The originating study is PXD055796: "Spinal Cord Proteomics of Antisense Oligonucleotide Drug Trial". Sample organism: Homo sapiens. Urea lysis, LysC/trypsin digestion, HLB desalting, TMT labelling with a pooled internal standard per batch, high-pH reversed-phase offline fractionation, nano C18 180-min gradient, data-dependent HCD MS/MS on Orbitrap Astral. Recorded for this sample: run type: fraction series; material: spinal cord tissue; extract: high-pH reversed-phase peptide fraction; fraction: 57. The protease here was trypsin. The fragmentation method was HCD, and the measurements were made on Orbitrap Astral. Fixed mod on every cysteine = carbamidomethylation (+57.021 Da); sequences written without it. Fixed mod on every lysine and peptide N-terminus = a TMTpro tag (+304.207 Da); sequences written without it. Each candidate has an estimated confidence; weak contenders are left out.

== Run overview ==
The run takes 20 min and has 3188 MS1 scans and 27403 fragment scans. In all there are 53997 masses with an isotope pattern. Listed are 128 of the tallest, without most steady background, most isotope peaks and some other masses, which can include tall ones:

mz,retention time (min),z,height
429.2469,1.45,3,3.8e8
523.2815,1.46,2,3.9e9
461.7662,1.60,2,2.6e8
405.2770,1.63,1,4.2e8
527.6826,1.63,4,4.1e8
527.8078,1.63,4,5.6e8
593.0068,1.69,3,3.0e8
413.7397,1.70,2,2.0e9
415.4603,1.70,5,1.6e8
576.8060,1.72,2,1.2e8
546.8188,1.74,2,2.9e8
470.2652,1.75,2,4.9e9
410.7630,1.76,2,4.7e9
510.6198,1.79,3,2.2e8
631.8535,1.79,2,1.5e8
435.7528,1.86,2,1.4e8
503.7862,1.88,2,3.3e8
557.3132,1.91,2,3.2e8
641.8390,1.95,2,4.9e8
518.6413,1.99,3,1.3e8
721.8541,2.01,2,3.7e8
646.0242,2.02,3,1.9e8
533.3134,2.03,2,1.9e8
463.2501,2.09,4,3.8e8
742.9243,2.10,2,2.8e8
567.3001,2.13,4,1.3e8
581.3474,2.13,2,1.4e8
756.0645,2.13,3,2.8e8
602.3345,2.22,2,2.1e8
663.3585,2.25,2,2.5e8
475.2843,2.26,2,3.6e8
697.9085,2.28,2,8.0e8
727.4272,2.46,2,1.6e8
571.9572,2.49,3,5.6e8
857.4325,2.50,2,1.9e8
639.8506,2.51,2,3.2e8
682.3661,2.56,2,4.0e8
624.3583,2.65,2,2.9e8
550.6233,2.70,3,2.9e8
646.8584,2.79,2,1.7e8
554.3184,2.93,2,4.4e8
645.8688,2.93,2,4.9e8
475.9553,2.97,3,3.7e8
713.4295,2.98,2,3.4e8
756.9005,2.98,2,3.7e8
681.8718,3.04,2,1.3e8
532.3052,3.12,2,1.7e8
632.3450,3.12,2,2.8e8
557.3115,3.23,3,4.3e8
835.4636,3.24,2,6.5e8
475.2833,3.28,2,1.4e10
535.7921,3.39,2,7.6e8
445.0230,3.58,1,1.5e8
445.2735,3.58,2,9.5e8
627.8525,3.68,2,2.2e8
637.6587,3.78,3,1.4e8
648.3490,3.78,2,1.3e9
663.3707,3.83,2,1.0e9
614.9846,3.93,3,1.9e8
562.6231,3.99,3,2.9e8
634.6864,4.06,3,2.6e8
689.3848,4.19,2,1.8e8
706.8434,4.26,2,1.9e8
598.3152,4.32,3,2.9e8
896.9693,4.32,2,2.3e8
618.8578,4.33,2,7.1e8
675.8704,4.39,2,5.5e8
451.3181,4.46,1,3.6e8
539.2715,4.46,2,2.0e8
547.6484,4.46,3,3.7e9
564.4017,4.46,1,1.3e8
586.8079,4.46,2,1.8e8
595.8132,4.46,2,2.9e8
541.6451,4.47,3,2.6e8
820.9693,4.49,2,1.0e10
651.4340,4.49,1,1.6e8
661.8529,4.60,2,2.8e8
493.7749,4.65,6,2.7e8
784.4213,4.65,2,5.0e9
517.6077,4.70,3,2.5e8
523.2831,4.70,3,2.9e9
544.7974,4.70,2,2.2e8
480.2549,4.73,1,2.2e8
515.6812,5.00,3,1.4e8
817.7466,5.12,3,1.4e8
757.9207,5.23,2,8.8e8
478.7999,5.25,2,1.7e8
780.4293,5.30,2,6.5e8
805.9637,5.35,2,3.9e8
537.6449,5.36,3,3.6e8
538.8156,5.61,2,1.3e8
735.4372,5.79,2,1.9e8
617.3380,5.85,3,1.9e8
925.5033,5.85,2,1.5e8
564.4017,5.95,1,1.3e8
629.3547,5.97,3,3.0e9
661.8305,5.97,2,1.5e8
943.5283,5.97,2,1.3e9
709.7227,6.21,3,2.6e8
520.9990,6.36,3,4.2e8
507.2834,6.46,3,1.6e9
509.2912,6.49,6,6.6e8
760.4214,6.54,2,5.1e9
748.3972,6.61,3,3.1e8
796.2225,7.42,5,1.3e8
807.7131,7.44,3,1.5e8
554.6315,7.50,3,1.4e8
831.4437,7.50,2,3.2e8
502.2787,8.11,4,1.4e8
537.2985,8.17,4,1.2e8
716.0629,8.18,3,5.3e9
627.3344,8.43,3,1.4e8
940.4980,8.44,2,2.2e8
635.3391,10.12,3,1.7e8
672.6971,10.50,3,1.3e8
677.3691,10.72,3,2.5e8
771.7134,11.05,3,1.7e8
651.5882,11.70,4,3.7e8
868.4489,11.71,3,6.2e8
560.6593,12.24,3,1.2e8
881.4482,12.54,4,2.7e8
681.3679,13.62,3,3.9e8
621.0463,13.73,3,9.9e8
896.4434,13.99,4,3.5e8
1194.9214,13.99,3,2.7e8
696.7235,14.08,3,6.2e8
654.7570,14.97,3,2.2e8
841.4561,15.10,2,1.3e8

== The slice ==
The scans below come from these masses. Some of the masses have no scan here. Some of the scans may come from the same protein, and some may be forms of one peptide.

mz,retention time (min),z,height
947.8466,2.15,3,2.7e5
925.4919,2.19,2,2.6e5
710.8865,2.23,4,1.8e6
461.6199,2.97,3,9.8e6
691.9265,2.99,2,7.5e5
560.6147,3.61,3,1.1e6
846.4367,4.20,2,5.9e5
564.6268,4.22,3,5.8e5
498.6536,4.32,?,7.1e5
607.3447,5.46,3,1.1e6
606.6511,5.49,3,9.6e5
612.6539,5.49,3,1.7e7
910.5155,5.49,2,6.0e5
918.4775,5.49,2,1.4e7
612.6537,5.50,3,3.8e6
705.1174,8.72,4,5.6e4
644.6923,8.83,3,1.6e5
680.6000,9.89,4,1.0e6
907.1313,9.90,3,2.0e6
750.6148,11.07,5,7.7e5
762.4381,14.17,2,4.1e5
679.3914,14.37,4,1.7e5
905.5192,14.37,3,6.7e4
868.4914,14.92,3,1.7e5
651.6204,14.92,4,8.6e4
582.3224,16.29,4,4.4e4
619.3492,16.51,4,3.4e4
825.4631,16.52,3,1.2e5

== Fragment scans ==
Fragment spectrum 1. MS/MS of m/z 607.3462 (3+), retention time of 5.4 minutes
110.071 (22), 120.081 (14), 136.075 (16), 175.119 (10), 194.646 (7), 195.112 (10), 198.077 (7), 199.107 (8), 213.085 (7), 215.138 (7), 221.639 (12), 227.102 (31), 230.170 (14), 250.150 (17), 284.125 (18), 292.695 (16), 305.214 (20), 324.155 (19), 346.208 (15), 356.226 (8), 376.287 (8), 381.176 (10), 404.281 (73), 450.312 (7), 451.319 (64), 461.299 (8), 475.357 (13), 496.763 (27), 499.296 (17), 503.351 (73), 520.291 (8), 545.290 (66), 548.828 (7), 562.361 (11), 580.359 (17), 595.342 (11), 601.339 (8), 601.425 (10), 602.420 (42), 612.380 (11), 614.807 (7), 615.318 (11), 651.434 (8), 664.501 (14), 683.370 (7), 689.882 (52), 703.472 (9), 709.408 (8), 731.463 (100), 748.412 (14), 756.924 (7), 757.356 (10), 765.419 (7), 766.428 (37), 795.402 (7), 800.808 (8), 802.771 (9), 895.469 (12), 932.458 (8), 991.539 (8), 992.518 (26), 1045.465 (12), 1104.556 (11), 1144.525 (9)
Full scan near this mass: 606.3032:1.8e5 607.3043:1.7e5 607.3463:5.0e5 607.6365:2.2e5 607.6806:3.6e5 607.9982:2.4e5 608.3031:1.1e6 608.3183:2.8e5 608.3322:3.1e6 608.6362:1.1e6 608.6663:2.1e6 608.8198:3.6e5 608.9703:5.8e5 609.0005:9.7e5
Ranking:
1. VVVEPPEGEEK (99%)
Source protein: Chromodomain-helicase-DNA-binding protein 4 (CHD4, Q14839)
Peak labels:
- 195.112: internal PP
- 199.107: internal EP-28
- 227.102: internal EP
- 284.125: internal PEG
- 305.214: whole tag
- 324.155: internal EPP
- 376.287: a1
- 381.176: internal PPEG
- 404.281: b1
- 451.319: y1
- 475.357: a2
- 496.763: y6^2
- 503.351: b2
- 545.290: y7^2
- 580.359: y2
- 601.339: precursor-18^3
- 602.420: b3
- 709.408: y3
- 731.463: b4
- 748.412: y4-18
- 766.428: y4
- 895.469: y5
- 992.518: y6

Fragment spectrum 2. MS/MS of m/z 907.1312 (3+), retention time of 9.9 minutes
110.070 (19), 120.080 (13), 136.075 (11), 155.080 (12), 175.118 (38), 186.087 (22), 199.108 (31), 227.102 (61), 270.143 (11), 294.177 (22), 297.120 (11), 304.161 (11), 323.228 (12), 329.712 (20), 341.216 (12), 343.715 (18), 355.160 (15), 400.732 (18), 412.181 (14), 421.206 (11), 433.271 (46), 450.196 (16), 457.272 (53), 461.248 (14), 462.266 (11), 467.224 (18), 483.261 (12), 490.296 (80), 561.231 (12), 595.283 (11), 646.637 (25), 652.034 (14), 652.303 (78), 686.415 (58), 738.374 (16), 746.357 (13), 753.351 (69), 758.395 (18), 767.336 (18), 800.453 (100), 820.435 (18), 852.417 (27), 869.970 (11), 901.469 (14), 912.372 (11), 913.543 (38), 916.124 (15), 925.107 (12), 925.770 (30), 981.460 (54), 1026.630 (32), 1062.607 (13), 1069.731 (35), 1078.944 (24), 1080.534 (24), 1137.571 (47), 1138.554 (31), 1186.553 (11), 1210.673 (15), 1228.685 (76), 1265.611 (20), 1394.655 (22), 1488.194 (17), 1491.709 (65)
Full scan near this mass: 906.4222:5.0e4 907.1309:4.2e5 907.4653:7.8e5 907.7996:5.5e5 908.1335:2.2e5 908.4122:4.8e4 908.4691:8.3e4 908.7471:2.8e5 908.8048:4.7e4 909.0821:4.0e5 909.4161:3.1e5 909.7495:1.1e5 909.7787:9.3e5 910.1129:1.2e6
Ranking:
1. QGPVNLLSDPEQGVEVTGQYER (99%)
Source protein: Inter-alpha-trypsin inhibitor heavy chain H4 (ITIH4, Q14624)
Peak labels:
- 136.075: immonium Y
- 155.080: internal GP
- 175.118: y1
- 186.087: internal QG
- 199.108: internal PE-28
- 227.102: internal PE
- 304.161: y2
- 341.216: internal NLL
- 355.160: internal PEQ
- 412.181: internal PEQG
- 433.271: b1
- 450.196: y3-17
- 467.224: y3
- 490.296: b2
- 595.283: y4
- 652.303: y5
- 686.415: b4
- 746.357: y13^2
- 753.351: y6
- 800.453: b5
- 852.417: y7
- 901.469: precursor-17^3
- 913.543: b6
- 981.460: y8
- 1026.630: b7
- 1080.534: y9
- 1210.673: b9-18
- 1228.685: b9
- 1265.611: y11
- 1394.655: y12
- 1491.709: y13

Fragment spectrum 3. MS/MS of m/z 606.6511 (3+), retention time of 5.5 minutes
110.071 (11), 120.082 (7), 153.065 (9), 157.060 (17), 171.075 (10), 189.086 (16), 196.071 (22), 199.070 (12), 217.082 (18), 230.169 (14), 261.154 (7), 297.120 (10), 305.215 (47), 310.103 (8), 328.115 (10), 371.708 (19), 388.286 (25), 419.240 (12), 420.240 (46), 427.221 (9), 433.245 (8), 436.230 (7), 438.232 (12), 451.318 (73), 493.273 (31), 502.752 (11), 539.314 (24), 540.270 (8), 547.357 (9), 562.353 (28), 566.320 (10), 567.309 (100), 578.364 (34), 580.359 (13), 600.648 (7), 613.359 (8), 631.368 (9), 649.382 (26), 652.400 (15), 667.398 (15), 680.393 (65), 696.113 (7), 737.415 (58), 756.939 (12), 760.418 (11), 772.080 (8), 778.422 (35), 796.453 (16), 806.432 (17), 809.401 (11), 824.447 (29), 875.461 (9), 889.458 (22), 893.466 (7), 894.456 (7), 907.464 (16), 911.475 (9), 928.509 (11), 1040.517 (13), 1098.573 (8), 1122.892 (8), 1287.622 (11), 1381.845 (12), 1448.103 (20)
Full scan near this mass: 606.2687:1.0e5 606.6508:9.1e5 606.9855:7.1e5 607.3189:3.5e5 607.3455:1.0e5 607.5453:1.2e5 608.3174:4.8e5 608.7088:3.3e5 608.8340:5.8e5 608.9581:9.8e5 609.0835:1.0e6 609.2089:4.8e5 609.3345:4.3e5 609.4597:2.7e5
Ranking: none found

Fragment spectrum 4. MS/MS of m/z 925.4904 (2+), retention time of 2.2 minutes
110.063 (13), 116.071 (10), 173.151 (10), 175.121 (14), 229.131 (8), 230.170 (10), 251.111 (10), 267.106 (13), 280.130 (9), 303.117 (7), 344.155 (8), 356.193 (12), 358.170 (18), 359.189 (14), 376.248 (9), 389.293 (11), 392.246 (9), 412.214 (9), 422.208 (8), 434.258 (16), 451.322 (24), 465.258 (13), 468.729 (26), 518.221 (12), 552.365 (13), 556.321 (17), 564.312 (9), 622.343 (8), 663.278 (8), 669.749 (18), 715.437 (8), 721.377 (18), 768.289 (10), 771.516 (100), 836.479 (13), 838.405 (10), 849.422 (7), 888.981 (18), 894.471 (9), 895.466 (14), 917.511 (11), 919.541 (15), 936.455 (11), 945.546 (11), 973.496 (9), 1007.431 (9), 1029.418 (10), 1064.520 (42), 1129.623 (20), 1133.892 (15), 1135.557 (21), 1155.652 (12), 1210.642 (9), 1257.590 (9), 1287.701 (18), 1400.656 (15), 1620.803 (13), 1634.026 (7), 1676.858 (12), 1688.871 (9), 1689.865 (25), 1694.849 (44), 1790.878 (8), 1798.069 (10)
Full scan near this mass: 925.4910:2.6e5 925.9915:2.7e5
Ranking:
1. EESAASGGAAYTK (99%)
Source protein: Thyroid hormone receptor-associated protein 3 (THRAP3, Q9Y2W1)
Peak labels:
- 434.258: b1
- 451.322: y1
- 552.365: y2
- 622.343: a3
- 715.437: y3
- 721.377: b4
- 936.455: b7
- 1064.520: b9
- 1129.623: y9
- 1135.557: b10
- 1287.701: y11

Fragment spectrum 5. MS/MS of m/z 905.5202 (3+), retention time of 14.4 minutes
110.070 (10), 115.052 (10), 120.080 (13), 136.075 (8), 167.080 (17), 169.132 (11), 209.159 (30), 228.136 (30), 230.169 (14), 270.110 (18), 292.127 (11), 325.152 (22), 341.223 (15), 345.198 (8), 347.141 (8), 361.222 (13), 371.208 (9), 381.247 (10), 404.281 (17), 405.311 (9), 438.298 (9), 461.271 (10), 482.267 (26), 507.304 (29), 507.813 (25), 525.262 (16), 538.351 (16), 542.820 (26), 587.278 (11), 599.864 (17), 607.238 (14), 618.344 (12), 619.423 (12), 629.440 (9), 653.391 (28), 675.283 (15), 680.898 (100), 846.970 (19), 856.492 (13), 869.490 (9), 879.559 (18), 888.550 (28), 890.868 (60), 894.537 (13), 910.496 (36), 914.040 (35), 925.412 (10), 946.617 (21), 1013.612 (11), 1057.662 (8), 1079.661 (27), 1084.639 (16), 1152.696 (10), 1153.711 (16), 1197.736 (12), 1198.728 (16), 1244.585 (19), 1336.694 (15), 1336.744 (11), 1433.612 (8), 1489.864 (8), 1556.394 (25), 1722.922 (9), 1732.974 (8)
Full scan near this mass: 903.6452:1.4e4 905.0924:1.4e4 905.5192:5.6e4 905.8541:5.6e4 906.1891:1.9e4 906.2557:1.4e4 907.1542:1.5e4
Ranking:
1. RPVVEQALYQFSNLLNSK (90%)
Source protein: Plexin-B2 (PLXNB2, O15031)
Peak labels:
- 120.080: immonium F
- 136.075: immonium Y
- 507.304: b6^2
- 538.351: y2
- 542.820: b7^2
- 629.440: a3
- 680.898: b9^2
- 910.496: b13-17^2
- 1013.612: b6
- 1084.639: b7
- 1197.736: b8
- 1336.744: y9-18
- 1722.922: b12

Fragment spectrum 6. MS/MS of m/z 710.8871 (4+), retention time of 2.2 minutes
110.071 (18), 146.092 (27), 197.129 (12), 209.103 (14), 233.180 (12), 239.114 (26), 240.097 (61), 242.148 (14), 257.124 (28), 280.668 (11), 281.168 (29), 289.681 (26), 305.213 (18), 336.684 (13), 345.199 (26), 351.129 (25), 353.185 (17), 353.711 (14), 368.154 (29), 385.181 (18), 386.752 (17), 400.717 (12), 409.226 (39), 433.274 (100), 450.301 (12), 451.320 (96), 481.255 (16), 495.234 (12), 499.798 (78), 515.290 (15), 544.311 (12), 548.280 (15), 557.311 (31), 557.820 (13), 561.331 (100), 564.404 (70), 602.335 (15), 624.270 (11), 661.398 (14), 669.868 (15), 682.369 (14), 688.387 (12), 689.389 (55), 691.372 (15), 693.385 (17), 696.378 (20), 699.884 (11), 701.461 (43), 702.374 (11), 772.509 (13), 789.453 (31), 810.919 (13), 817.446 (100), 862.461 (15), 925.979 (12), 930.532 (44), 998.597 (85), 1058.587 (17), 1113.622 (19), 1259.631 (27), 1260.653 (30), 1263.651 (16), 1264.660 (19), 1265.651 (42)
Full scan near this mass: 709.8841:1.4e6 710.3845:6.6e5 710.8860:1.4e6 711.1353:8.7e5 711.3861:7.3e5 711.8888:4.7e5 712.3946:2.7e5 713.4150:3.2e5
Ranking:
1. QQQQLQQQQQ[Deamidated]RDPEAHIK (45%)
2. QQQQLQQQQQRDPEAHIK selected as M+1 (30%)
3. QQQQLQQQQ[Deamidated]QRDPEAHIK (5%)
4. QQQQLQQQ[Deamidated]QQRDPEAHIK (5%)
Source protein: Misshapen-like kinase 1 (MINK1, Q8N4C8)
Peak labels for the first candidate:
- 110.071: immonium H
- 209.103: internal AH
- 242.148: internal QL
- 257.124: internal QQ
- 305.213: whole tag
- 385.181: internal QQQ
- 386.752: y4^2
- 433.274: b1
- 451.320: y1
- 499.798: y6^2
- 544.311: b2-17
- 548.280: internal PEAHI
- 557.311: y7^2
- 561.331: b2
- 564.404: y2
- 661.398: a3
- 689.389: b3
- 691.372: y9-17^2
- 699.884: y9^2
- 701.461: y3
- 772.509: y4
- 789.453: a4
- 817.446: b4
- 930.532: b5
- 998.597: y6
- 1058.587: b6
- 1113.622: y7

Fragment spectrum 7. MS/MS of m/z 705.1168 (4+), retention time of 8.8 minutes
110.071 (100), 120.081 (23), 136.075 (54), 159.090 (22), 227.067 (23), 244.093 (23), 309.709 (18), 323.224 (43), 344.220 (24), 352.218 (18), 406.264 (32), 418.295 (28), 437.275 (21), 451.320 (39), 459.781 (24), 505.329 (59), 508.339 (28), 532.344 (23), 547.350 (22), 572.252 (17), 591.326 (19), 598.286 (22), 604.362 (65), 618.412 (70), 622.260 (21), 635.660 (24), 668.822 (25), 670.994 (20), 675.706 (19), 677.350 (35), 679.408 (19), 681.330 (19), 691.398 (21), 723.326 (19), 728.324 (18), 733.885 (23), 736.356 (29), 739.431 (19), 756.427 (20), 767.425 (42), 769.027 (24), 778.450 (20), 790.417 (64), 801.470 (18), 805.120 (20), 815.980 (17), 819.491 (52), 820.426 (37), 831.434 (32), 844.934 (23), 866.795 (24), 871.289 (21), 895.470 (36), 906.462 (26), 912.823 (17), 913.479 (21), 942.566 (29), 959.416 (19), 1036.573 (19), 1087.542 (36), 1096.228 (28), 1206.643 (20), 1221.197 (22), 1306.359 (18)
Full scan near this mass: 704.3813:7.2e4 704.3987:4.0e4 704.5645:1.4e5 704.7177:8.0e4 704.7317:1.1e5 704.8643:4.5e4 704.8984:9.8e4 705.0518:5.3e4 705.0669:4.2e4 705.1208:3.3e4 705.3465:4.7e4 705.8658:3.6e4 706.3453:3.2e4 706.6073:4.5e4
Ranking:
1. IEGYEDQVLITEHGDLGNGK + a sodium ion in place of a proton (+21.982 Da) (site open) (90%)
Source protein: F-actin-capping protein subunit alpha-2 (CAPZA2, P47755)
Peak labels:
- 110.071: immonium H
- 136.075: immonium Y
- 418.295: b1
- 451.320: y1
- 508.339: y2
- 547.350: b2
- 604.362: b3
- 668.822: y10-17^2
- 677.350: y10^2
- 679.408: y4
- 733.885: y11^2
- 739.431: a4
- 767.425: b4
- 790.417: y12^2
- 831.434: y13-17^2
- 895.470: y14-17^2

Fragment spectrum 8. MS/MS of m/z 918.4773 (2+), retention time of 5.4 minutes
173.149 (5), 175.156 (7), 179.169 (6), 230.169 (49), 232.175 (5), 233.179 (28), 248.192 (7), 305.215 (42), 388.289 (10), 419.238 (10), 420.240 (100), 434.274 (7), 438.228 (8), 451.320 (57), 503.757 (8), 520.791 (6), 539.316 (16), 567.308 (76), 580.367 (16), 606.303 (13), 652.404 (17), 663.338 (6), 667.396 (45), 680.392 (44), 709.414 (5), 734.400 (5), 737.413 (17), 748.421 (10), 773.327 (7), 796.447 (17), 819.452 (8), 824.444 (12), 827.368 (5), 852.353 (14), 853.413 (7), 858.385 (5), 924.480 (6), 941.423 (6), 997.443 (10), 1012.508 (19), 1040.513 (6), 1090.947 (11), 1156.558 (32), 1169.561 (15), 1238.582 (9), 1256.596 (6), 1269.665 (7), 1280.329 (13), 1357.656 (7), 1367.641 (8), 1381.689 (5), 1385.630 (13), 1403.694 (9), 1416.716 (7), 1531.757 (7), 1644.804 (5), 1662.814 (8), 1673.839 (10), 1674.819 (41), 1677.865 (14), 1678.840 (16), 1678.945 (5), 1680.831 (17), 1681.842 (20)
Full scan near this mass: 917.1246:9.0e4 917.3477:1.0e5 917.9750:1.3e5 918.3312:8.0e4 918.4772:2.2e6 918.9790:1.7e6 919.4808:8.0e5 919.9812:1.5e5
Ranking:
1. DFLGSSEESEK (99%)
Source protein: Lethal(2) giant larvae protein homolog 1 (LLGL1, Q15334)
Peak labels:
- 305.215: whole tag
- 420.240: b1
- 451.320: y1
- 539.316: a2
- 567.308: b2
- 580.367: y2
- 652.404: a3
- 667.396: y3
- 680.392: b3
- 709.414: a4
- 737.413: b4
- 796.447: a5
- 824.444: b5
- 1012.508: y6
- 1040.513: b7
- 1156.558: y8
- 1169.561: b8
- 1238.582: b9-18
- 1256.596: b9
- 1367.641: b10-18
- 1385.630: b10
- 1416.716: y10

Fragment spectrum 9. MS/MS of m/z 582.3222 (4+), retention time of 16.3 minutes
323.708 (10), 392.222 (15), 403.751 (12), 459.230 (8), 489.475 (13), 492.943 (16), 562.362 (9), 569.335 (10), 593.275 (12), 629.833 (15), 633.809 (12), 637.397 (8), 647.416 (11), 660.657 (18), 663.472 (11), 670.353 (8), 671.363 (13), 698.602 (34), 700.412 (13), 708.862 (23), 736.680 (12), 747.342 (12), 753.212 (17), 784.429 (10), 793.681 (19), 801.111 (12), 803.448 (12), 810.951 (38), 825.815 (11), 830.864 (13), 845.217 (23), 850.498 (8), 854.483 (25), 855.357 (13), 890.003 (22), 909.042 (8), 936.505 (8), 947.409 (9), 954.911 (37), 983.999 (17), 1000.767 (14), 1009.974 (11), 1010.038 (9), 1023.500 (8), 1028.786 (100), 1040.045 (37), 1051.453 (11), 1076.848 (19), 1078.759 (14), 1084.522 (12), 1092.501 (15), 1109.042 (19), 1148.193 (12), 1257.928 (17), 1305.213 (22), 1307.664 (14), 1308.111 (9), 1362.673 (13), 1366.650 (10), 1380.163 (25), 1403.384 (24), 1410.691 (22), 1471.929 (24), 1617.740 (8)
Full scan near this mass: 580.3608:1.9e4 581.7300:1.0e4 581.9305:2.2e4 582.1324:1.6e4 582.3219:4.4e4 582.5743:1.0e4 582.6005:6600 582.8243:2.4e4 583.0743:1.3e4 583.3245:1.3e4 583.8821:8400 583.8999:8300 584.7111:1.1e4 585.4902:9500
Ranking:
1. FSMLVAAIQSAGLTETLNR (60%)
Source protein: Transforming growth factor-beta-induced protein ig-h3 (TGFBI, Q15582), if the peptide is right
Peak labels:
- 670.353: b3

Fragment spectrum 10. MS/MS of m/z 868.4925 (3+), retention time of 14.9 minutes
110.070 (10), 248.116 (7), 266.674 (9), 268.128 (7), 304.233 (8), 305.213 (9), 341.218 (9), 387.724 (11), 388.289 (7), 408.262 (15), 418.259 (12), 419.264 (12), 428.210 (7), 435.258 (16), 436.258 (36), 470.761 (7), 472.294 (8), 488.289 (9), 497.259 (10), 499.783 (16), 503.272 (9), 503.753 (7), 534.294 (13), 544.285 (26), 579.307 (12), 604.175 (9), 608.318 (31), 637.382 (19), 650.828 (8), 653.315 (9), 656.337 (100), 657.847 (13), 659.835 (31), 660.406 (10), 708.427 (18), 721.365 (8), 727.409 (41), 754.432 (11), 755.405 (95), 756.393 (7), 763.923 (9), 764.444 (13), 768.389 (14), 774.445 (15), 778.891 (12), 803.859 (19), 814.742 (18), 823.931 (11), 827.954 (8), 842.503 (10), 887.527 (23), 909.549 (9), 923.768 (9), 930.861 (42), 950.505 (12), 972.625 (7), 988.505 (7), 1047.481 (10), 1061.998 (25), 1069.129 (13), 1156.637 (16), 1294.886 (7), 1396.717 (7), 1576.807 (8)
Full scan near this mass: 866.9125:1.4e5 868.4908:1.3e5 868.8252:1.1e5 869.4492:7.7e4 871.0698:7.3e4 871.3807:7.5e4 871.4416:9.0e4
Ranking:
1. NMVGMLHQVLVQLQAGEK (99%)
Source protein: Tetratricopeptide repeat protein 28 (TTC28, Q96AY4)
Peak labels:
- 110.070: immonium H
- 305.213: whole tag
- 341.218: internal QVL
- 419.264: b1
- 544.285: b7^2
- 608.318: b8^2
- 637.382: y3
- 657.847: b9^2
- 708.427: y4
- 755.405: b11-17^2
- 763.923: b11^2
- 827.954: b12^2
- 950.505: b6

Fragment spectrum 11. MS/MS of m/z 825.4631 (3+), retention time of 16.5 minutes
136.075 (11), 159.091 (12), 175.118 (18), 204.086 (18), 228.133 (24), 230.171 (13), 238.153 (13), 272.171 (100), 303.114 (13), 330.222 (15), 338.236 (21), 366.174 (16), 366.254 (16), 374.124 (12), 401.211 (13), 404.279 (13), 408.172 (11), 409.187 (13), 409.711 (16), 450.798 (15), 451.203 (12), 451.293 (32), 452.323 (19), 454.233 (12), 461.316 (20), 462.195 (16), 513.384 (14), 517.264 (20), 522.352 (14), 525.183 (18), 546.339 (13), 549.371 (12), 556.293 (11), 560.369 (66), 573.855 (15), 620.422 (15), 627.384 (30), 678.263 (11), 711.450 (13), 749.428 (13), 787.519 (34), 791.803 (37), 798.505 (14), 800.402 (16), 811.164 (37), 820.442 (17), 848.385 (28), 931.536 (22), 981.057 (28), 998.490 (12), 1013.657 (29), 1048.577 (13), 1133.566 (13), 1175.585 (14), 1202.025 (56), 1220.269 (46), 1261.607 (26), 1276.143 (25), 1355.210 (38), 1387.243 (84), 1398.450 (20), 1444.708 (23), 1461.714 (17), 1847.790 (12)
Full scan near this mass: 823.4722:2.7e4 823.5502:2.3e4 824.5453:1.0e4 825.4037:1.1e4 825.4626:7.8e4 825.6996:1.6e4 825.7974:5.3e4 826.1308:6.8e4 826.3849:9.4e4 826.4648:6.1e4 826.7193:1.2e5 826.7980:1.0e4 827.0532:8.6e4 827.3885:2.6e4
Ranking:
1. VGVVQLLLSSNMCAALLEPR (85%)
Source protein: Caskin-1 (CASKIN1, Q8WXD9)
Peak labels:
- 175.118: y1
- 272.171: y2
- 303.114: internal CAA
- 401.211: y3
- 404.279: b1
- 560.369: b3
- 627.384: y5
- 1013.657: b7
- 1261.607: y11
- 1444.708: y13-17
- 1461.714: y13

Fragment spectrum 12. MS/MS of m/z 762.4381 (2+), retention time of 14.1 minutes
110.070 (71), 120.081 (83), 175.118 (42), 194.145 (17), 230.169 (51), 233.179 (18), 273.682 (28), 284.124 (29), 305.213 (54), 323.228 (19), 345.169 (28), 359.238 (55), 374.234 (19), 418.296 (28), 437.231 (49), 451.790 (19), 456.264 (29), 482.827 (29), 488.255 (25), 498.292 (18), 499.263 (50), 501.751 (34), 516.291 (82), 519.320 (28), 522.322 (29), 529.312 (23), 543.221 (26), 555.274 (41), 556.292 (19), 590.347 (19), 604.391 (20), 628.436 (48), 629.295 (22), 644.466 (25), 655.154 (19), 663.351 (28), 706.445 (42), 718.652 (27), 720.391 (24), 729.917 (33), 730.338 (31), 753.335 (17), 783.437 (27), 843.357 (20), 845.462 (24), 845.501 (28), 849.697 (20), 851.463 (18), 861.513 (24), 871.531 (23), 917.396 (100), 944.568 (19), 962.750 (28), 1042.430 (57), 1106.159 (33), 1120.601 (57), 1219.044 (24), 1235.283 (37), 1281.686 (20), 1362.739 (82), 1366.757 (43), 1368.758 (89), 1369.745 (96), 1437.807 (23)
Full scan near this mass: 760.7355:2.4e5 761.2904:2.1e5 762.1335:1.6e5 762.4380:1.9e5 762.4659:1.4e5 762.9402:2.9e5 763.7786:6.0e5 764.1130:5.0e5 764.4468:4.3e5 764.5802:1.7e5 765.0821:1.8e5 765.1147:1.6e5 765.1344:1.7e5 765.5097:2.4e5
Ranking:
1. ILLCGFPPFR (99%)
Source protein: Serine/threonine-protein kinase DCLK1 (DCLK1, O15075) (or a close relative)
Peak labels:
- 120.081: immonium F
- 175.118: y1
- 305.213: whole tag
- 418.296: b1
- 499.263: y4-17
- 516.291: y4
- 644.466: b3
- 663.351: y5
- 861.513: b5

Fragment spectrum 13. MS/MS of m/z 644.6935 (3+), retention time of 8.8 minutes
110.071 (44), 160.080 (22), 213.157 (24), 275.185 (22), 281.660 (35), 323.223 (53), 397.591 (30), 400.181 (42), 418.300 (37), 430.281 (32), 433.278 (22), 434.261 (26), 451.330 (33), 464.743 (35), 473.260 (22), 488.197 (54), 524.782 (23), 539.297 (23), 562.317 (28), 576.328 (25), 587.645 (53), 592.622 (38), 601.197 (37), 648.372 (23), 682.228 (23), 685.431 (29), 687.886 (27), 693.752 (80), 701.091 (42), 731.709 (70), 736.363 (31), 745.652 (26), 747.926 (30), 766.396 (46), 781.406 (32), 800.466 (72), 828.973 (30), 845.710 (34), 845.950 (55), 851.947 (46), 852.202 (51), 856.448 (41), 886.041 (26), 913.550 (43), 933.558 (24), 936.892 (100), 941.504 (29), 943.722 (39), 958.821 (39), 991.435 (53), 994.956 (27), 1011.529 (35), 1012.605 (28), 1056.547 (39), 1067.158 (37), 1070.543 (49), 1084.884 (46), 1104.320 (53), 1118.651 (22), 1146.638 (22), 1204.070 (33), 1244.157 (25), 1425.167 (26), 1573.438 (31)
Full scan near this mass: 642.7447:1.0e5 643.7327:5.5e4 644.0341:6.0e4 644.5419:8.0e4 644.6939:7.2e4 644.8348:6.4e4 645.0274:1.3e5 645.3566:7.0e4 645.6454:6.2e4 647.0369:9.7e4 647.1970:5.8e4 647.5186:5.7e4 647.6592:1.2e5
Ranking:
1. EQQETVLDGNLIIR (85%)
Source protein: Inter-alpha-trypsin inhibitor heavy chain H4 (ITIH4, Q14624)
Peak labels:
- 434.261: b1
- 562.317: b2
- 685.431: y6
- 800.466: y7
- 913.550: y8
- 1012.605: y9

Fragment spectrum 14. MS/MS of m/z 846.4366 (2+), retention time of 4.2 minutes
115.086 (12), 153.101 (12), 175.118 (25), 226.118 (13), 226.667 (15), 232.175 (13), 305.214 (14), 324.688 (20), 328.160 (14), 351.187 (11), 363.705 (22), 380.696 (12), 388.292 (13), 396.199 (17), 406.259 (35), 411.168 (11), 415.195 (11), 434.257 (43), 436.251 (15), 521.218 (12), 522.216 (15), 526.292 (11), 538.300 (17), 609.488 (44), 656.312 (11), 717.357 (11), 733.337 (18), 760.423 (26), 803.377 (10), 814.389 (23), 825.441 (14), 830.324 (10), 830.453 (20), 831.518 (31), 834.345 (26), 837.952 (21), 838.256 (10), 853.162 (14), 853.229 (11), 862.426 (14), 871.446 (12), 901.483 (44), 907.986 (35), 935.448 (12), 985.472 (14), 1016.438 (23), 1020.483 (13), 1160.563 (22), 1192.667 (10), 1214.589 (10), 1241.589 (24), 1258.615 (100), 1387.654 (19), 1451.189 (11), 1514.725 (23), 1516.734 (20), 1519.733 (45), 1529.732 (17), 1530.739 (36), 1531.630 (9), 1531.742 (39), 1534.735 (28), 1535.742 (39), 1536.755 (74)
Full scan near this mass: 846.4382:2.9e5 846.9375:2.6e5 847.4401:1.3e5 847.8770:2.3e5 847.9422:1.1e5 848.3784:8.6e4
Ranking:
1. EPMEALNTAQGAR (90%)
Source protein: Transmembrane protein 65 (TMEM65, Q6PI78)
Peak labels:
- 175.118: y1
- 305.214: whole tag
- 328.160: internal AQGA
- 406.259: a1
- 415.195: internal NTAQ
- 434.257: b1
- 717.357: y7
- 830.453: y8
- 862.426: b5
- 901.483: y9
- 1241.589: y12-17
- 1258.615: y12

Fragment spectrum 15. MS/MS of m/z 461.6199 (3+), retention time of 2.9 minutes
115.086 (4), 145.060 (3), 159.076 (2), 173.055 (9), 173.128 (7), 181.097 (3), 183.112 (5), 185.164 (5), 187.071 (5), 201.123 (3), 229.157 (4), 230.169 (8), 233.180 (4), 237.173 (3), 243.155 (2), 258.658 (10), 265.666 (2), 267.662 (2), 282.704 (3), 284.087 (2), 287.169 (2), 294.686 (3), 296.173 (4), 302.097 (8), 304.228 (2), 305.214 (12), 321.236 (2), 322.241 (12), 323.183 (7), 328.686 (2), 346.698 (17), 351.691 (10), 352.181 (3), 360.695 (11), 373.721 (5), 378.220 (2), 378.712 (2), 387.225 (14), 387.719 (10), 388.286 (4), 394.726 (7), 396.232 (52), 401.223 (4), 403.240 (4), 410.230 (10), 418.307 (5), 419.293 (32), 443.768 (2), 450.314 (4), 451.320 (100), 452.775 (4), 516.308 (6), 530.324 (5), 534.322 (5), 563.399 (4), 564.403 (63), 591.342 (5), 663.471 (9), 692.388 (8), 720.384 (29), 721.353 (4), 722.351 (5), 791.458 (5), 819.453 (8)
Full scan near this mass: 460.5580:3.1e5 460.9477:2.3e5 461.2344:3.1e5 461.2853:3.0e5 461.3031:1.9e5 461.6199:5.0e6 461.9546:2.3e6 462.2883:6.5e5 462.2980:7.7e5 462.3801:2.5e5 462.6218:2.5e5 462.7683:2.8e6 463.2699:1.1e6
Ranking:
1. GTQEVLK (85%)
Source protein: Leucine-rich repeat-containing protein 40 (LRRC40, Q9H9A6)
Peak labels:
- 282.704: y2^2
- 305.214: whole tag
- 451.320: y1
- 564.403: y2
- 591.342: b3
- 663.471: y3
- 692.388: a4
- 720.384: b4
- 791.458: a5
- 819.453: b5

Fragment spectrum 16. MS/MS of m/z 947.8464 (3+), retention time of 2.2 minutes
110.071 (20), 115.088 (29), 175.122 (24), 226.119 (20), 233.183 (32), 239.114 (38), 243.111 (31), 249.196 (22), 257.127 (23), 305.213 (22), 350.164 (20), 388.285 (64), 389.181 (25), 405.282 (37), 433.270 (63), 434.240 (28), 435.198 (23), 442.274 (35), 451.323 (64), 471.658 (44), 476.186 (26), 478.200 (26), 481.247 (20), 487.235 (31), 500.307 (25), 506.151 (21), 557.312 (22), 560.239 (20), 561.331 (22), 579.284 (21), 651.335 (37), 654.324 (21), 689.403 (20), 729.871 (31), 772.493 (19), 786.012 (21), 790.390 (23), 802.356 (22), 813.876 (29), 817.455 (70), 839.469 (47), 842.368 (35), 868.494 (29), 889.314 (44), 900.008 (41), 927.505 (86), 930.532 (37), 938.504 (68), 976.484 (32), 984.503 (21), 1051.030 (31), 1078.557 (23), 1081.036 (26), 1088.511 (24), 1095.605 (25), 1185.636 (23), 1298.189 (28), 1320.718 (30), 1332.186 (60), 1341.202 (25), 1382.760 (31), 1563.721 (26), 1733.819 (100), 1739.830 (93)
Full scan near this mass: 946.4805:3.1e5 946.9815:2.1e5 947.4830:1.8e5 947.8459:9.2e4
Ranking:
1. QQQQLQQQQ[Deamidated]QRDPEAHIK selected as M+1 (15%)
2. QQQQLQQQ[Deamidated]QQRDPEAHIK selected as M+1 (10%)
3. QQQQLQQQQQ[Deamidated]RDPEAHIK selected as M+1 (10%)
4. QQQQLQQ[Deamidated]QQQRDPEAHIK selected as M+1 (10%)
Source protein: Misshapen-like kinase 1 (MINK1, Q8N4C8), if the peptide is right
Peak labels for the first candidate:
- 110.071: immonium H
- 305.213: whole tag
- 405.282: a1
- 433.270: b1
- 435.198: internal PEAH
- 442.274: y5-18^2
- 451.323: y1
- 557.312: y7^2
- 561.331: b2
- 689.403: b3
- 772.493: y4
- 817.455: b4
- 930.532: b5
- 1095.605: y7-18

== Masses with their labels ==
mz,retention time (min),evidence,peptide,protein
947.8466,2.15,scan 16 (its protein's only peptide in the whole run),QQQQLQQQQ[Deamidated]QRDPEAHIK selected as M+1 (only a guess),"MINK1, if the peptide is right (rests on one peptide)"
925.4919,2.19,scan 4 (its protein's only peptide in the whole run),EESAASGGAAYTK,THRAP3 (rests on one peptide)
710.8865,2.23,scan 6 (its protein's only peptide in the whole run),QQQQLQQQQQ[Deamidated]RDPEAHIK (uncertain),MINK1 (rests on one peptide)
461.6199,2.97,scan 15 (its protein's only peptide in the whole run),GTQEVLK,LRRC40 (rests on one peptide)
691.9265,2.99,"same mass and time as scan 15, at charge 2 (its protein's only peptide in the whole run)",GTQEVLK,LRRC40 (rests on one peptide)
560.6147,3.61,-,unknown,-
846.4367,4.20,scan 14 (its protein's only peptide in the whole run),EPMEALNTAQGAR,TMEM65 (rests on one peptide)
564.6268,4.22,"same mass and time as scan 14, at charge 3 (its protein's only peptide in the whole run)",EPMEALNTAQGAR,TMEM65 (rests on one peptide)
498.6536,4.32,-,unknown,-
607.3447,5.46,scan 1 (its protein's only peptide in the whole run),VVVEPPEGEEK,CHD4 (rests on one peptide)
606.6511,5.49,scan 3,unknown,-
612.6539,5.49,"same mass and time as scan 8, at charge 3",DFLGSSEESEK,LLGL1
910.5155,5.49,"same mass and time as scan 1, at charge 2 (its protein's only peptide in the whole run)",VVVEPPEGEEK,CHD4 (rests on one peptide)
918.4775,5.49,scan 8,DFLGSSEESEK,LLGL1
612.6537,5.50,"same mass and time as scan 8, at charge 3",DFLGSSEESEK,LLGL1
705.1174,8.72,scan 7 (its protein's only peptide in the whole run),"IEGYEDQVLITEHGDLGNGK plus a sodium ion in place of a proton (+21.982 Da), site not determined",CAPZA2 (rests on one peptide)
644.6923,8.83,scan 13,EQQETVLDGNLIIR,ITIH4
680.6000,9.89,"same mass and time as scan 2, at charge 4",QGPVNLLSDPEQGVEVTGQYER,ITIH4
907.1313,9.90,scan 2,QGPVNLLSDPEQGVEVTGQYER,ITIH4
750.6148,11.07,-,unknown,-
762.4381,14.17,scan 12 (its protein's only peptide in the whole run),ILLCGFPPFR,DCLK1 (or a close relative) (rests on one peptide)
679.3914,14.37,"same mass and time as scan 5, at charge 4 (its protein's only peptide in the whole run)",RPVVEQALYQFSNLLNSK,PLXNB2 (rests on one peptide)
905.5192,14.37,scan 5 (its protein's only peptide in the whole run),RPVVEQALYQFSNLLNSK,PLXNB2 (rests on one peptide)
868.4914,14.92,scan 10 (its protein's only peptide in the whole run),NMVGMLHQVLVQLQAGEK,TTC28 (rests on one peptide)
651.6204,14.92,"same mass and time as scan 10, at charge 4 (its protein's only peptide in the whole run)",NMVGMLHQVLVQLQAGEK,TTC28 (rests on one peptide)
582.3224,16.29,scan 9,FSMLVAAIQSAGLTETLNR (uncertain),"TGFBI, if the peptide is right"
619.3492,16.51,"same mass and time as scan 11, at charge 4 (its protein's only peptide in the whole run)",VGVVQLLLSSNMCAALLEPR,CASKIN1 (rests on one peptide)
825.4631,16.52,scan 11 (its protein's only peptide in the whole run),VGVVQLLLSSNMCAALLEPR,CASKIN1 (rests on one peptide)

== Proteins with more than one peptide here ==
- Scans 2 and 13: 2 peptides of Inter-alpha-trypsin inhibitor heavy chain H4 (ITIH4, Q14624). These scans cover residues 227-240 and 754-775 of its 930 residues.